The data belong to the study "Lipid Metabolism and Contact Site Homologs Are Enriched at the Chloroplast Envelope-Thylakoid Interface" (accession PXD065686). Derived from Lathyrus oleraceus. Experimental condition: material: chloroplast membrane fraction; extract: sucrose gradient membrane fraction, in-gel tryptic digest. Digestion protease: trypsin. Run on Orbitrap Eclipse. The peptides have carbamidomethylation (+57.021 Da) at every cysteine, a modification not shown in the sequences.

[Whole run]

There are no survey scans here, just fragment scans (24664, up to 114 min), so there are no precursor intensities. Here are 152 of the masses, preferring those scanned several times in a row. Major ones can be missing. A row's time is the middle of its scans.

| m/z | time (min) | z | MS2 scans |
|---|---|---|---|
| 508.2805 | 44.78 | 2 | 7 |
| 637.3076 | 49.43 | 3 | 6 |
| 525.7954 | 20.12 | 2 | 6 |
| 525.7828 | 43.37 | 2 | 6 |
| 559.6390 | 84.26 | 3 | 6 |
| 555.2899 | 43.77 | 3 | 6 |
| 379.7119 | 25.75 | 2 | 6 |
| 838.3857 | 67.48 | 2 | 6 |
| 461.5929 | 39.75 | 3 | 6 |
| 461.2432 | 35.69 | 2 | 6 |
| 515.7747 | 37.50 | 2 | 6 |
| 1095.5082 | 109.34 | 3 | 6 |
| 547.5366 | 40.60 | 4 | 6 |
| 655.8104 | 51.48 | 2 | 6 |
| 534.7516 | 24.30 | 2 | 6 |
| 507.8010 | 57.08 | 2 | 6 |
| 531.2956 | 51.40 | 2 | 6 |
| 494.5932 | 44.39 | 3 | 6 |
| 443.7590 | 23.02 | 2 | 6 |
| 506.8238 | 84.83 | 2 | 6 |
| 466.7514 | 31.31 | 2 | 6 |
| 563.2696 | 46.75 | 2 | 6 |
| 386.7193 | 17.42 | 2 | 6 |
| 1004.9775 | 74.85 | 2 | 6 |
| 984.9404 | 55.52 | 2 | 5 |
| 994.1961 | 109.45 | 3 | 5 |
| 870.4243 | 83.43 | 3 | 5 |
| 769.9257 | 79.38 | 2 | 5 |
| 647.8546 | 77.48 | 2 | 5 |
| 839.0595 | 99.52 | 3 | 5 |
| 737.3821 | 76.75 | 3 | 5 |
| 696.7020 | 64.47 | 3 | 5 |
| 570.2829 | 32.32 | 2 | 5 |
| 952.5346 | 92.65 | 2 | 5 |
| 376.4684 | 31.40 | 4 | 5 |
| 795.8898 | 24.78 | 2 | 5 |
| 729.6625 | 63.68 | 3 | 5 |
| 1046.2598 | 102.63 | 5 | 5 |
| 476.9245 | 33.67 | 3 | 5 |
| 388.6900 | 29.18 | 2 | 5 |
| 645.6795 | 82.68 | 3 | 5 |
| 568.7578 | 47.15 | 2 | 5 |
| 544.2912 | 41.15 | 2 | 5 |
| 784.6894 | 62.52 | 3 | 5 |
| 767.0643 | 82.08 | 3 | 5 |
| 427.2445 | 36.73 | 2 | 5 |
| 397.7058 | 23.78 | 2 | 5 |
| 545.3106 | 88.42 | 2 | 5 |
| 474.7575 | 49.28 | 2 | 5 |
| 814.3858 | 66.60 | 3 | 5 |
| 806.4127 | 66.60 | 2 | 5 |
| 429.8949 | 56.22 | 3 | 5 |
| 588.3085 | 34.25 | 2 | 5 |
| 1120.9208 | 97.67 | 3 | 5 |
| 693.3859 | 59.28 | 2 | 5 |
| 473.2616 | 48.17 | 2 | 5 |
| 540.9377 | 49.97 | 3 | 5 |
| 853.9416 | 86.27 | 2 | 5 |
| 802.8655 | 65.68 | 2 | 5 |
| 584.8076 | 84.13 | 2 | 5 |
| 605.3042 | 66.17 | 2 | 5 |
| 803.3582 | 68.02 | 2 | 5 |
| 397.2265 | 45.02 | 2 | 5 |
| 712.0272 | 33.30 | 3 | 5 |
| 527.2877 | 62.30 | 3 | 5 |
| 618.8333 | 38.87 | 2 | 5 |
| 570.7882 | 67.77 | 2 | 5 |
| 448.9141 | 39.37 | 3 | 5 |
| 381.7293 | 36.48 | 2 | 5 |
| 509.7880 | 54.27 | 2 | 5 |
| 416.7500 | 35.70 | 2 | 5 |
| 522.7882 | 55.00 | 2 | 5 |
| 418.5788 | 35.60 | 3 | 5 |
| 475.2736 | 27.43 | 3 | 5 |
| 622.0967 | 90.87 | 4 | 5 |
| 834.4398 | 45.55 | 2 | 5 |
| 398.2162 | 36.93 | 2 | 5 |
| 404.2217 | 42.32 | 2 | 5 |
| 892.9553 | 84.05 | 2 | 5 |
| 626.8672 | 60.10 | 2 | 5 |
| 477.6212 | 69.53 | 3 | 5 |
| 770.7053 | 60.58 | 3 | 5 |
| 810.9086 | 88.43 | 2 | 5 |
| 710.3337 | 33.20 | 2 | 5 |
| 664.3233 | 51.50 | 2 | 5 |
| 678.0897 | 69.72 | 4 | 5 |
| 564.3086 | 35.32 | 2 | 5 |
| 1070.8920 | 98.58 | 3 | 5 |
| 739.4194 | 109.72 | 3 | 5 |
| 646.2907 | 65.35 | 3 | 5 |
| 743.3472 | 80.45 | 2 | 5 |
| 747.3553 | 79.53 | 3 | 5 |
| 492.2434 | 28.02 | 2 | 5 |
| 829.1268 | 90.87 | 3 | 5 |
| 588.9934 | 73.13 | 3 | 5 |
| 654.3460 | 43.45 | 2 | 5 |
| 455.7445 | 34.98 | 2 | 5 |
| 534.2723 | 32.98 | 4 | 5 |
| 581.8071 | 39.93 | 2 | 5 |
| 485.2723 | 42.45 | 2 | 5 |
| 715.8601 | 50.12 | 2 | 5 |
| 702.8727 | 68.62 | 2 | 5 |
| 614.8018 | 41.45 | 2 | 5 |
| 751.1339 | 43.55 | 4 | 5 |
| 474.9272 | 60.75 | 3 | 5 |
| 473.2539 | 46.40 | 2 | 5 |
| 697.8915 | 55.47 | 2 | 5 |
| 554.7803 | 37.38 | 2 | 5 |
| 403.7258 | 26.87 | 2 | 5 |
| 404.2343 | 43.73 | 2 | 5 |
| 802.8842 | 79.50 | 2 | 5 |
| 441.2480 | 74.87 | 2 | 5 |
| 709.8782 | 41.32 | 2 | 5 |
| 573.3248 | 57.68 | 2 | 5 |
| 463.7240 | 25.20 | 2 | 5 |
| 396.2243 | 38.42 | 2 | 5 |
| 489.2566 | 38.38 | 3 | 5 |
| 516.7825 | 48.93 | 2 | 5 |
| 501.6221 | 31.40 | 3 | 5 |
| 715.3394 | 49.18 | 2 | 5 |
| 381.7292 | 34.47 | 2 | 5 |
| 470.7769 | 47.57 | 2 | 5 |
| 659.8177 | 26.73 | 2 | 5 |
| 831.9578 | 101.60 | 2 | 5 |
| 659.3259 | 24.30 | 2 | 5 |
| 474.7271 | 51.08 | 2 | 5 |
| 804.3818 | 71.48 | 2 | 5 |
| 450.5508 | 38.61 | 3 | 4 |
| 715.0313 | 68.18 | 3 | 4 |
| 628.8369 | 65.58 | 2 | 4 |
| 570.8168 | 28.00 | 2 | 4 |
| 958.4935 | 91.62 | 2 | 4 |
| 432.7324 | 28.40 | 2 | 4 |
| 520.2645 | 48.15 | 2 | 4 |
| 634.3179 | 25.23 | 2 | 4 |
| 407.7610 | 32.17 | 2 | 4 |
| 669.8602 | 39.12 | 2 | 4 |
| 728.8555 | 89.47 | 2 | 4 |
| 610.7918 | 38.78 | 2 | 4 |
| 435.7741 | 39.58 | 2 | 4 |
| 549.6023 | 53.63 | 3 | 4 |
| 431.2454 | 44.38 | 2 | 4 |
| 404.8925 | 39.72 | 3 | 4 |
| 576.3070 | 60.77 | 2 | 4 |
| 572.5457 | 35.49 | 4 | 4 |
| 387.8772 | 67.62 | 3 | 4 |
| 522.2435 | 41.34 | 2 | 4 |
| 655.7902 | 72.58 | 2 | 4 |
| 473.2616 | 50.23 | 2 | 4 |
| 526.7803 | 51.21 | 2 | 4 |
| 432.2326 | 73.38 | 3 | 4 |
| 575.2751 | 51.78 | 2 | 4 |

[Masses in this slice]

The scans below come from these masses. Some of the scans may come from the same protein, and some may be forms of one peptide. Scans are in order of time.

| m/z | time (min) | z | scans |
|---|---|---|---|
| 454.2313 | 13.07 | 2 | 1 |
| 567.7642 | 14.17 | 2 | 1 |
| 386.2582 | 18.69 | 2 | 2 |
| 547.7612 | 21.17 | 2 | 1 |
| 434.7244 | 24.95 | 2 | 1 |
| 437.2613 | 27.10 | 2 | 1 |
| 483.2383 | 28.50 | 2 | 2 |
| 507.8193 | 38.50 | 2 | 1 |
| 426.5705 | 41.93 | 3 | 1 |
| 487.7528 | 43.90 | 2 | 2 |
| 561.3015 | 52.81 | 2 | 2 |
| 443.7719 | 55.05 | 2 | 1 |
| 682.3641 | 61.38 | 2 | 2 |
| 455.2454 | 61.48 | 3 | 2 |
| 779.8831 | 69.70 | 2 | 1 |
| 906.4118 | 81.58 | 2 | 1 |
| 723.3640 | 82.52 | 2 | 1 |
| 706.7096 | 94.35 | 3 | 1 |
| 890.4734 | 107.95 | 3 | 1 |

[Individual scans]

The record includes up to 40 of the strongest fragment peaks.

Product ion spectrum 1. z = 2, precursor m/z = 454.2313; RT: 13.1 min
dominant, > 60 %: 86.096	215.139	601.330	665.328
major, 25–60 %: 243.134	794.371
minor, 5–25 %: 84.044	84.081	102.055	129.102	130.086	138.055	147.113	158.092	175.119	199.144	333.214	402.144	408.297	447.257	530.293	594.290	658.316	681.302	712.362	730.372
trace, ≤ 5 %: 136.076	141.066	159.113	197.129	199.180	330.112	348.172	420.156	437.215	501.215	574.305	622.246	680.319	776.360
First choice: LEAM[Oxidation]NSVK
Est. probability: 99%
Peak assignments: 84.044 = imm. E-H2O, 84.081 = imm. K-NH3, 86.096 = imm. L/I, 102.055 = imm. E, 129.102 = y1-H2O, 130.086 = y1-NH3, 147.113 = y1, 215.139 = a2, 243.134 = b2, 333.214 = y3, 420.156 = AM[Oxidation]NS internal, 447.257 = y4, 530.293 = y5-CH4SO, 594.290 = y5, 601.330 = y6-CH4SO, 665.328 = y6, 730.372 = y7-CH4SO, 776.360 = y7-H2O, 794.371 = y7

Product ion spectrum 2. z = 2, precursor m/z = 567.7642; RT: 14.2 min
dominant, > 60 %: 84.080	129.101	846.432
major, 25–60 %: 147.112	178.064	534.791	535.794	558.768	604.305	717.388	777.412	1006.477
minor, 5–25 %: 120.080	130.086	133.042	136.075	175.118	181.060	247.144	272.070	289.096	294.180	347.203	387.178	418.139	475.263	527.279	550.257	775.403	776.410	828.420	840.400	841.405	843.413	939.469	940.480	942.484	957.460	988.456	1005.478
First choice: CQEIEQTAR
Est. probability: 99%
Peak assignments: 133.042 = a1, 175.118 = y1, 272.070 = b2-NH3, 289.096 = b2, 347.203 = y3, 418.139 = b3, 475.263 = y4, 604.305 = y5, 717.388 = y6, 828.420 = y7-H2O, 846.432 = y7, 957.460 = y8-NH3

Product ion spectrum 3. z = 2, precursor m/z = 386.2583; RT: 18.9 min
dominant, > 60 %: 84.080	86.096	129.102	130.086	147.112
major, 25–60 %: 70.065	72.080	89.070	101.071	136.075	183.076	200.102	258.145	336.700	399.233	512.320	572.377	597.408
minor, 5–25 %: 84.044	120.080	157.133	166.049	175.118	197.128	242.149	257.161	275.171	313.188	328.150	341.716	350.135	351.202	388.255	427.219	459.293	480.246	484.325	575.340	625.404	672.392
First choice: IAKAGAIK
Est. probability: 65%
Could also be: another sequence or form (35%)
Peak assignments: 84.080 = imm. K-NH3, 86.096 = imm. L/I, 129.102 = y1-H2O, 130.086 = y1-NH3, 147.112 = y1, 157.133 = a2, 200.102 = AGA internal, 242.149 = GAI internal, 257.161 = KAG internal, 313.188 = AGAI internal, 388.255 = y4, 459.293 = y5, 484.325 = a6, 512.320 = b6, 597.408 = a7, 625.404 = b7

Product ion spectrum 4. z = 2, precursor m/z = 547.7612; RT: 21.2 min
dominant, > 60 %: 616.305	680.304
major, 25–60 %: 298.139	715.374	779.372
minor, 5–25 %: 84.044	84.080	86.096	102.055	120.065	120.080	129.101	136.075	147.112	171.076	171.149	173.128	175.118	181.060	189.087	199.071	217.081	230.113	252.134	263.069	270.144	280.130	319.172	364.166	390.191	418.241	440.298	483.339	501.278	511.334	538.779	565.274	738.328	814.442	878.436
First choice: ESVVN[Deamidated]M[Oxidation]VGSR
Est. probability: 99%
Peak assignments: 84.044 = imm. E-H2O, 102.055 = a1, 175.118 = y1, 189.087 = a2, 199.071 = b2-H2O, 217.081 = b2, 263.069 = N[Deamidated]M[Oxidation] internal, 298.139 = b3-H2O, 319.172 = y3, 390.191 = y7++, 418.241 = y4, 501.278 = y5-CH4SO, 565.274 = y5, 616.305 = y6-CH4SO, 680.304 = y6, 715.374 = y7-CH4SO, 779.372 = y7, 814.442 = y8-CH4SO, 878.436 = y8

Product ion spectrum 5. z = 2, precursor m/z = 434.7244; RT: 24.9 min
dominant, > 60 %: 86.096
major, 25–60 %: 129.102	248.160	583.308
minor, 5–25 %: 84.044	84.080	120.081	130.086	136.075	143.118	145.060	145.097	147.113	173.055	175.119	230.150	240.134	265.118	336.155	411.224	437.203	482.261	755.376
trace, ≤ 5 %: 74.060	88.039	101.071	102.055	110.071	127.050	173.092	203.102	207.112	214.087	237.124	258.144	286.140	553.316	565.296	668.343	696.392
First choice: DGITAYTK
Est. probability: 99%
Peak assignments: 74.060 = imm. T, 84.080 = imm. K-NH3, 86.096 = imm. L/I, 88.039 = a1, 129.102 = y1-H2O, 130.086 = y1-NH3, 136.075 = imm. Y, 145.060 = a2, 145.097 = TA-CO internal, 147.113 = y1, 173.055 = b2, 173.092 = TA internal, 230.150 = y2-H2O, 237.124 = YT-CO internal, 248.160 = y2, 258.144 = a3, 265.118 = YT internal, 286.140 = b3, 336.155 = TAY internal, 411.224 = y3, 437.203 = TAYT internal, 482.261 = y4, 565.296 = y5-H2O, 583.308 = y5, 696.392 = y6

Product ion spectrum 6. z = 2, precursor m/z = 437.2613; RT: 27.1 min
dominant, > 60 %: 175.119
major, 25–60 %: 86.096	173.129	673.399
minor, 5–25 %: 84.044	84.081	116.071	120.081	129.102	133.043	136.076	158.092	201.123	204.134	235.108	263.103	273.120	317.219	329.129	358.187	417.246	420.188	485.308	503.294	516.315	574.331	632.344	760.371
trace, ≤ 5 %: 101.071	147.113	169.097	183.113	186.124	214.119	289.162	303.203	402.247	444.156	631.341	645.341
First choice: TVVATLGGR
Est. probability: 99%
Peak assignments: 86.096 = imm. L/I, 158.092 = y1-NH3, 173.129 = a2, 175.119 = y1, 183.113 = b2-H2O, 201.123 = b2, 289.162 = y3, 402.247 = y4, 503.294 = y5, 574.331 = y6, 673.399 = y7
Probably co-isolated: LDCPAIGK [z=2] - 147.113 = y1, 204.134 = y2, 317.219 = y3, 485.308 = y5, 645.341 = y6, 760.371 = y7

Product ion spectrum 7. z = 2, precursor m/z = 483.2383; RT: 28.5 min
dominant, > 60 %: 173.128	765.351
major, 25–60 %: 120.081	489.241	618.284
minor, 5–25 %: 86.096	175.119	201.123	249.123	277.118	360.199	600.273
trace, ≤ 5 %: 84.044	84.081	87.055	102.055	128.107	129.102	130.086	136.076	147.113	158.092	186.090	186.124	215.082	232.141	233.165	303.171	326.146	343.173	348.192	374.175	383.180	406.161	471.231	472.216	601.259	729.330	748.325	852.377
First choice: SLFEEQGR
Est. probability: 99%
Peak assignments: 84.044 = imm. E-H2O, 86.096 = imm. L/I, 102.055 = imm. E, 120.081 = imm. F, 158.092 = y1-NH3, 173.128 = a2, 175.119 = y1, 201.123 = b2, 232.141 = y2, 249.123 = FE-CO internal, 277.118 = FE internal, 343.173 = y3-NH3, 348.192 = b3, 360.199 = y3, 374.175 = y6-H2O++, 383.180 = y6++, 406.161 = FEE internal, 471.231 = y4-H2O, 472.216 = y4-NH3, 489.241 = y4, 600.273 = y5-H2O, 601.259 = y5-NH3, 618.284 = y5, 748.325 = y6-NH3, 765.351 = y6

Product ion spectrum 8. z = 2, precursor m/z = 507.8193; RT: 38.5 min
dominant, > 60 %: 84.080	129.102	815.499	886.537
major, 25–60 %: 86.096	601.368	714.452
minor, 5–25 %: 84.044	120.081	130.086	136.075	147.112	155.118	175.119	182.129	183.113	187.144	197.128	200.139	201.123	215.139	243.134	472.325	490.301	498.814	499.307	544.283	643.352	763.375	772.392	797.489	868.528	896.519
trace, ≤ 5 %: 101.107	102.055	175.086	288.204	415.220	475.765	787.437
First choice: KATIEAILR
Est. probability: 99%
Peak assignments: 84.044 = imm. E-H2O, 84.080 = imm. K-NH3, 86.096 = imm. L/I, 101.107 = a1, 102.055 = imm. E, 175.119 = y1, 182.129 = b2-H2O, 183.113 = b2-NH3, 187.144 = TI-CO internal, 197.128 = TI-H2O internal, 200.139 = b2, 215.139 = TI internal, 243.134 = IE internal, 288.204 = y2, 415.220 = ATIE internal, 472.325 = y4, 498.814 = parent-H2O++, 499.307 = parent-NH3++, 601.368 = y5, 714.452 = y6, 797.489 = y7-H2O, 815.499 = y7, 868.528 = y8-H2O, 886.537 = y8

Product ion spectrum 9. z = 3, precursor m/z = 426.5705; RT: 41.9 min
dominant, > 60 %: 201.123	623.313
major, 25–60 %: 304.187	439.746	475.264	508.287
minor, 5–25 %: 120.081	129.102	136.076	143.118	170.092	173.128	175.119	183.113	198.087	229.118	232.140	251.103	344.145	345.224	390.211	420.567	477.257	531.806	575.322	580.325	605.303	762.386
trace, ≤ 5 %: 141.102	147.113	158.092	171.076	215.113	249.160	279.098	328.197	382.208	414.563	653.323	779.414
First choice: QSLAVGDIYRR
Est. probability: 99%
Peak assignments: 136.076 = imm. Y, 158.092 = y1-NH3, 173.128 = SL-CO internal, 175.119 = y1, 183.113 = SL-H2O internal, 198.087 = b2-H2O, 201.123 = SL internal, 304.187 = y4++, 382.208 = b4-H2O, 390.211 = y6++, 420.567 = parent-H2O+++, 439.746 = y7++, 475.264 = y8++, 477.257 = y3-NH3, 531.806 = y9++, 575.322 = y10++, 653.323 = b7-H2O, 762.386 = y6-NH3, 779.414 = y6
Probably co-isolated: DLDYIGR [z=2] - 229.118 = b2, 232.140 = y2, 344.145 = b3, 345.224 = y3, 508.287 = y4, 623.313 = y5

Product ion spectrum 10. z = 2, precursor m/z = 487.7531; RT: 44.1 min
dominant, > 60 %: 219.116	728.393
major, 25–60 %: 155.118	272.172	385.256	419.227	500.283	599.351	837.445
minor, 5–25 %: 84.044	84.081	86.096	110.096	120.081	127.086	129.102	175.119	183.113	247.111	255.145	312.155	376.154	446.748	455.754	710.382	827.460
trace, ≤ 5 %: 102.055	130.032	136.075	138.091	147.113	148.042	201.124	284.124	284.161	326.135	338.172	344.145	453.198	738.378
First choice: M[Oxidation]VEVDIPR
Est. probability: 99%
Peak assignments: 84.044 = imm. E-H2O, 86.096 = imm. L/I, 102.055 = imm. E, 175.119 = y1, 183.113 = b2-CH4SO, 219.116 = a2, 247.111 = b2, 255.145 = y2-NH3, 272.172 = y2, 312.155 = b3-CH4SO, 326.135 = EVD-H2O internal, 344.145 = EVD internal, 376.154 = b3, 385.256 = y3, 455.754 = parent-CH4SO++, 500.283 = y4, 599.351 = y5, 710.382 = y6-H2O, 728.393 = y6, 827.460 = y7

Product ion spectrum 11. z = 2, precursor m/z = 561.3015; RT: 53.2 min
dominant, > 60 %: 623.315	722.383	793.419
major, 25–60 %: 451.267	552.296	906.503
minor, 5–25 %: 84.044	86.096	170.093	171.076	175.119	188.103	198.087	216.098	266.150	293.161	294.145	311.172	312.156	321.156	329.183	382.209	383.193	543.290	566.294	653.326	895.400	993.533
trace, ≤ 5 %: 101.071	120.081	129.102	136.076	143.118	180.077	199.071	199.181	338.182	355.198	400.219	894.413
First choice: QSLAVGDIYR
Est. probability: 99%
Peak assignments: 84.044 = imm. Q-NH3, 86.096 = imm. L/I, 101.071 = a1, 136.076 = imm. Y, 175.119 = y1, 188.103 = a2, 198.087 = b2-H2O, 199.071 = b2-NH3, 216.098 = b2, 311.172 = b3-H2O, 321.156 = y2-NH3, 329.183 = b3, 338.182 = y2, 382.209 = b4-H2O, 383.193 = b4-NH3, 400.219 = b4, 451.267 = y3, 552.296 = parent-H2O++, 566.294 = y4, 623.315 = y5, 653.326 = b7-H2O, 722.383 = y6, 793.419 = y7, 906.503 = y8, 993.533 = y9

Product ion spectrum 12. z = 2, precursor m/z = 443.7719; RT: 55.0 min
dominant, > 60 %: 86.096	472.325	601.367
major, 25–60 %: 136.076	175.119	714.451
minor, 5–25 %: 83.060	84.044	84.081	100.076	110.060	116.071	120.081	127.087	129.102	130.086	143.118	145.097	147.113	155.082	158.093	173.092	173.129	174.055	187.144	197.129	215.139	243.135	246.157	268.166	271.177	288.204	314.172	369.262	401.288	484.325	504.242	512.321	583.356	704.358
Compared with scan 8, this peptide measures about 128.09 Da lighter. Shared peaks include that scan's y1, y2, y4, y5 and y6.
First choice: ATIEAILR
Est. probability: 99%
Peak assignments: 84.044 = imm. E-H2O, 86.096 = imm. L/I, 145.097 = a2, 155.082 = b2-H2O, 158.093 = y1-NH3, 173.092 = b2, 175.119 = y1, 187.144 = TI-CO internal, 197.129 = TI-H2O internal, 215.139 = TI internal, 243.135 = IE internal, 268.166 = b3-H2O, 271.177 = y2-NH3, 288.204 = y2, 314.172 = IEA internal, 401.288 = y3, 472.325 = y4, 583.356 = y5-H2O, 601.367 = y5, 714.451 = y6

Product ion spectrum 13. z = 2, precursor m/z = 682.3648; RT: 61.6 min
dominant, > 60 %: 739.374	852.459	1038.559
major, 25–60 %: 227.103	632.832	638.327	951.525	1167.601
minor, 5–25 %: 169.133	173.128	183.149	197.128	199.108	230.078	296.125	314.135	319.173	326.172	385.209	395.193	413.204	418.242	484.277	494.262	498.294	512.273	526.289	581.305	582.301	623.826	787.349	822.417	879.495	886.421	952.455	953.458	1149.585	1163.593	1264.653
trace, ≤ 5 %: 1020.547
First choice: VPESVLTGYVGSR
Est. probability: 99%
Peak assignments: 169.133 = a2, 197.128 = b2, 199.108 = PE-CO internal, 227.103 = PE internal, 296.125 = PES-H2O internal, 314.135 = PES internal, 319.173 = y3, 326.172 = b3, 385.209 = a4, 395.193 = b4-H2O, 413.204 = b4, 418.242 = y4, 484.277 = a5, 494.262 = b5-H2O, 512.273 = b5, 526.289 = PESVL internal, 581.305 = y5, 623.826 = y12-H2O++, 632.832 = y12++, 638.327 = y6, 739.374 = y7, 852.459 = y8, 951.525 = y9, 1020.547 = y10-H2O, 1038.559 = y10, 1149.585 = y11-H2O, 1167.601 = y11, 1264.653 = y12

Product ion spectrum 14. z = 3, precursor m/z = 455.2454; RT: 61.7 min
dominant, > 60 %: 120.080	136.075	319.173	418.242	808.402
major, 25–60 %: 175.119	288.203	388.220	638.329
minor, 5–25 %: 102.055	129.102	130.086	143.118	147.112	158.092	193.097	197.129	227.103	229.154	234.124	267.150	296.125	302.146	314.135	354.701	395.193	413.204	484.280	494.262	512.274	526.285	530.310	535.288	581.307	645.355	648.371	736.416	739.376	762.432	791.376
Same neutral mass as scan 13, in a different charge state and at about the same time. Recurring here: scan 13's b2, b4, b5, y3, y4, y5, y6 and y7.
First choice: VPESVLTGYVGSR
Est. probability: 99%
Peak assignments: 102.055 = imm. E, 136.075 = imm. Y, 158.092 = y1-NH3, 175.119 = y1, 197.129 = b2, 227.103 = PE internal, 296.125 = PES-H2O internal, 302.146 = y3-NH3, 314.135 = PES internal, 319.173 = y3, 395.193 = b4-H2O, 413.204 = b4, 418.242 = y4, 484.280 = a5, 494.262 = b5-H2O, 512.274 = b5, 526.285 = PESVL internal, 581.307 = y5, 638.329 = y6, 739.376 = y7

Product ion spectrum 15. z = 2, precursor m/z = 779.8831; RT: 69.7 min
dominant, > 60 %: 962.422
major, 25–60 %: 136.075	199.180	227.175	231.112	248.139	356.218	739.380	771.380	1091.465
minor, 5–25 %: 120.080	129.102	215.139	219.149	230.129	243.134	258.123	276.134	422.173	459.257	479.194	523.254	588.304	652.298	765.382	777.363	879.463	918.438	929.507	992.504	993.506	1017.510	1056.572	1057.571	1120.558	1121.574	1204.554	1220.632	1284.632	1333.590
First choice: QFYGANLLEM[Oxidation]QTK
Est. probability: 99%
Peak assignments: 120.080 = imm. F, 129.102 = y1-H2O, 136.075 = imm. Y, 248.139 = a2, 258.123 = b2-H2O, 276.134 = b2, 356.218 = LLE internal, 422.173 = b3-NH3, 459.257 = y4-CH4SO, 479.194 = b4-NH3, 523.254 = y4, 652.298 = y5, 765.382 = y6, 771.380 = parent-NH3++, 777.363 = b7-NH3, 992.504 = y8, 1056.572 = y10-CH4SO, 1120.558 = y10

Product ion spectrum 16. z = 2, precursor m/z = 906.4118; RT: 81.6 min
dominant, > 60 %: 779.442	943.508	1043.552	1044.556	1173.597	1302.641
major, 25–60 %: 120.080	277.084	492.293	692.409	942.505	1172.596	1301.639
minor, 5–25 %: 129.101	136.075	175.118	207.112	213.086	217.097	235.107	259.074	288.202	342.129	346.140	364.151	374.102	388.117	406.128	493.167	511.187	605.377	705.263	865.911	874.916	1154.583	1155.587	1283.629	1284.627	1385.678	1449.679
First choice: FSEM[Oxidation]EETYSSLGFLR
Est. probability: 99%
Peak assignments: 120.080 = imm. F, 136.075 = imm. Y, 175.118 = y1, 207.112 = a2, 217.097 = b2-H2O, 235.107 = b2, 259.074 = EM[Oxidation]-H2O internal, 277.084 = EM[Oxidation] internal, 288.202 = y2, 346.140 = b3-H2O, 364.151 = b3, 388.117 = EM[Oxidation]E-H2O internal, 406.128 = EM[Oxidation]E internal, 492.293 = y4, 511.187 = b4, 605.377 = y5, 692.409 = y6, 779.442 = y7, 942.505 = y8, 1043.552 = y9, 1154.583 = y10-H2O, 1172.596 = y10, 1283.629 = y11-H2O, 1301.639 = y11

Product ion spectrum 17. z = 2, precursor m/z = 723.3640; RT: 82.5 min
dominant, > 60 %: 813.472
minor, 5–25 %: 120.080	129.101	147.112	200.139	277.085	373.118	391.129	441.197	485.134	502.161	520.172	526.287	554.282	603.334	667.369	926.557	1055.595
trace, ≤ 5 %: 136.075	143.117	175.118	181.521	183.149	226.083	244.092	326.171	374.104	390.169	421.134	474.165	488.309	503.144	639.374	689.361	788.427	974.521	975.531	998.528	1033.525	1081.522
First choice: ENM[Oxidation]EIPIDDILK
Est. probability: 99%
Peak assignments: 129.101 = y1-H2O, 147.112 = y1, 226.083 = b2-H2O, 244.092 = b2, 277.085 = M[Oxidation]E internal, 326.171 = PID internal, 373.118 = b3-H2O, 374.104 = b3-NH3, 390.169 = M[Oxidation]EI internal, 391.129 = b3, 441.197 = PIDD internal, 488.309 = y4, 502.161 = b4-H2O, 503.144 = b4-NH3, 520.172 = b4, 554.282 = PIDDI internal, 603.334 = y5, 667.369 = PIDDIL internal, 813.472 = y7, 926.557 = y8, 1055.595 = y9

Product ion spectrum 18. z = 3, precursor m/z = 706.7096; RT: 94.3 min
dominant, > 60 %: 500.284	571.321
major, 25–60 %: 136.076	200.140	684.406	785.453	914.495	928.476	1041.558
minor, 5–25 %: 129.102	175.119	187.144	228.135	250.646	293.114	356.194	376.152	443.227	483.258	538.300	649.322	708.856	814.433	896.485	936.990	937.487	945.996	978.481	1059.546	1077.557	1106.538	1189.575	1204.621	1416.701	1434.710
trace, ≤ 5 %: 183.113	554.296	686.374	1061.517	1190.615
First choice: NIQSLKDELYETIAPLDR
Est. probability: 99%
Peak assignments: 136.076 = imm. Y, 175.119 = y1, 200.140 = a2, 228.135 = b2, 250.646 = y4++, 293.114 = YE internal, 356.194 = b3, 443.227 = b4, 483.258 = y4-NH3, 500.284 = y4, 538.300 = b5-H2O, 554.296 = y5-NH3, 571.321 = y5, 684.406 = b6, 708.856 = b12-H2O++, 785.453 = y7, 896.485 = y8-H2O, 914.495 = y8, 928.476 = b8, 936.990 = y16-H2O++, 937.487 = y16-NH3++, 945.996 = y16++, 1041.558 = b9, 1059.546 = y9-H2O, 1077.557 = y9, 1204.621 = b10, 1416.701 = b12-H2O, 1434.710 = b12

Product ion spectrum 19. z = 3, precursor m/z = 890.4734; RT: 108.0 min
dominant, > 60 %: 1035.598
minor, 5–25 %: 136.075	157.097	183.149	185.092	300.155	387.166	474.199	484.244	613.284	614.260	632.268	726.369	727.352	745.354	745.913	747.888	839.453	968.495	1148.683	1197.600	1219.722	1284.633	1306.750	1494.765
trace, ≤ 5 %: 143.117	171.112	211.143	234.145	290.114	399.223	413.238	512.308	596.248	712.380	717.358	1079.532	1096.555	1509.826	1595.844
First choice: VAEVLATGLGYTPLSTQELLESYSK
Est. probability: 99%
Peak assignments: 136.075 = imm. Y, 143.117 = a2, 171.112 = b2, 234.145 = y2, 300.155 = b3, 399.223 = b4, 413.238 = AEVL internal, 484.244 = y4, 512.308 = b5, 613.284 = y5, 726.369 = y6, 747.888 = y13++, 839.453 = y7, 968.495 = y8, 1096.555 = y9, 1197.600 = y10, 1284.633 = y11, 1494.765 = y13

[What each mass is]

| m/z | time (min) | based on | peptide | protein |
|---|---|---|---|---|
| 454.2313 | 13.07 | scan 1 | LEAM[Oxidation]NSVK | Plastid-lipid-associated protein 4 (A0A9D5BRU3) |
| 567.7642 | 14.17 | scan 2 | CQEIEQTAR | peptidylprolyl isomerase (A0A9D5B8B1) |
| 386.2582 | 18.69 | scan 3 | IAKAGAIK (uncertain) | - |
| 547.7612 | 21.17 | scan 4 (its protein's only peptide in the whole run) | ESVVN[Deamidated]M[Oxidation]VGSR | Glutathione S-conjugate-exporting ATPase Abc4 (A0A9D4ZXD7) (rests on one peptide) |
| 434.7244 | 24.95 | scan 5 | DGITAYTK | Inactive shikimate kinase like 2 (A0A9D5BBV2) |
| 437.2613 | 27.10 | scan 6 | TVVATLGGR | Inactive shikimate kinase like 2 (A0A9D5BBV2) |
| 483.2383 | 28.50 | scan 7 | SLFEEQGR | peptidylprolyl isomerase (A0A9D5B8B1) |
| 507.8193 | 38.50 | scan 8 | KATIEAILR | peptidylprolyl isomerase (A0A9D5B8B1) |
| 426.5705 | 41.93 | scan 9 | QSLAVGDIYRR | peptidylprolyl isomerase (A0A9D5B8B1) |
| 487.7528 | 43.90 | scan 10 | M[Oxidation]VEVDIPR | peptidylprolyl isomerase (A0A9D5B8B1) |
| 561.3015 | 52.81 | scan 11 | QSLAVGDIYR | peptidylprolyl isomerase (A0A9D5B8B1) |
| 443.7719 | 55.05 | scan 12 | ATIEAILR | peptidylprolyl isomerase (A0A9D5B8B1) |
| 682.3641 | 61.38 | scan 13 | VPESVLTGYVGSR | peptidylprolyl isomerase (A0A9D5B8B1) |
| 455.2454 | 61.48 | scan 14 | VPESVLTGYVGSR | peptidylprolyl isomerase (A0A9D5B8B1) |
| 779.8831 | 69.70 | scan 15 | QFYGANLLEM[Oxidation]QTK | peptidylprolyl isomerase (A0A9D5B8B1) |
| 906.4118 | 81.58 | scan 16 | FSEM[Oxidation]EETYSSLGFLR | peptidylprolyl isomerase (A0A9D5B8B1) |
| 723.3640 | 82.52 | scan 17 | ENM[Oxidation]EIPIDDILK | peptidylprolyl isomerase (A0A9D5B8B1) |
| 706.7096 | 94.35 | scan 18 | NIQSLKDELYETIAPLDR | Plastid-lipid-associated protein 4 (A0A9D5BRU3) |
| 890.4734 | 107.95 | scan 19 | VAEVLATGLGYTPLSTQELLESYSK | Inactive shikimate kinase like 2 (A0A9D5BBV2) |

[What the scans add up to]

- Scans 1 and 18: 2 peptides of Plastid-lipid-associated protein 4 (KIW84_015813, A0A9D5BRU3). These scans cover residues 92-109 and 128-135 of its 265 residues.
- Scans 2, 7, 8, 9, 10, 11, 12, 13, 14, 15, 16 and 17: 11 peptides of peptidylprolyl isomerase (KIW84_020261, A0A9D5B8B1). These scans cover residues 135-147, 151-159, 184-198, 381-389, 404-432 and 466-488 of its 537 residues.
- Scans 5, 6 and 19: 3 peptides of Inactive shikimate kinase like 2 (KIW84_024015, A0A9D5BBV2). These scans cover residues 191-215, 247-255 and 297-304 of its 377 residues.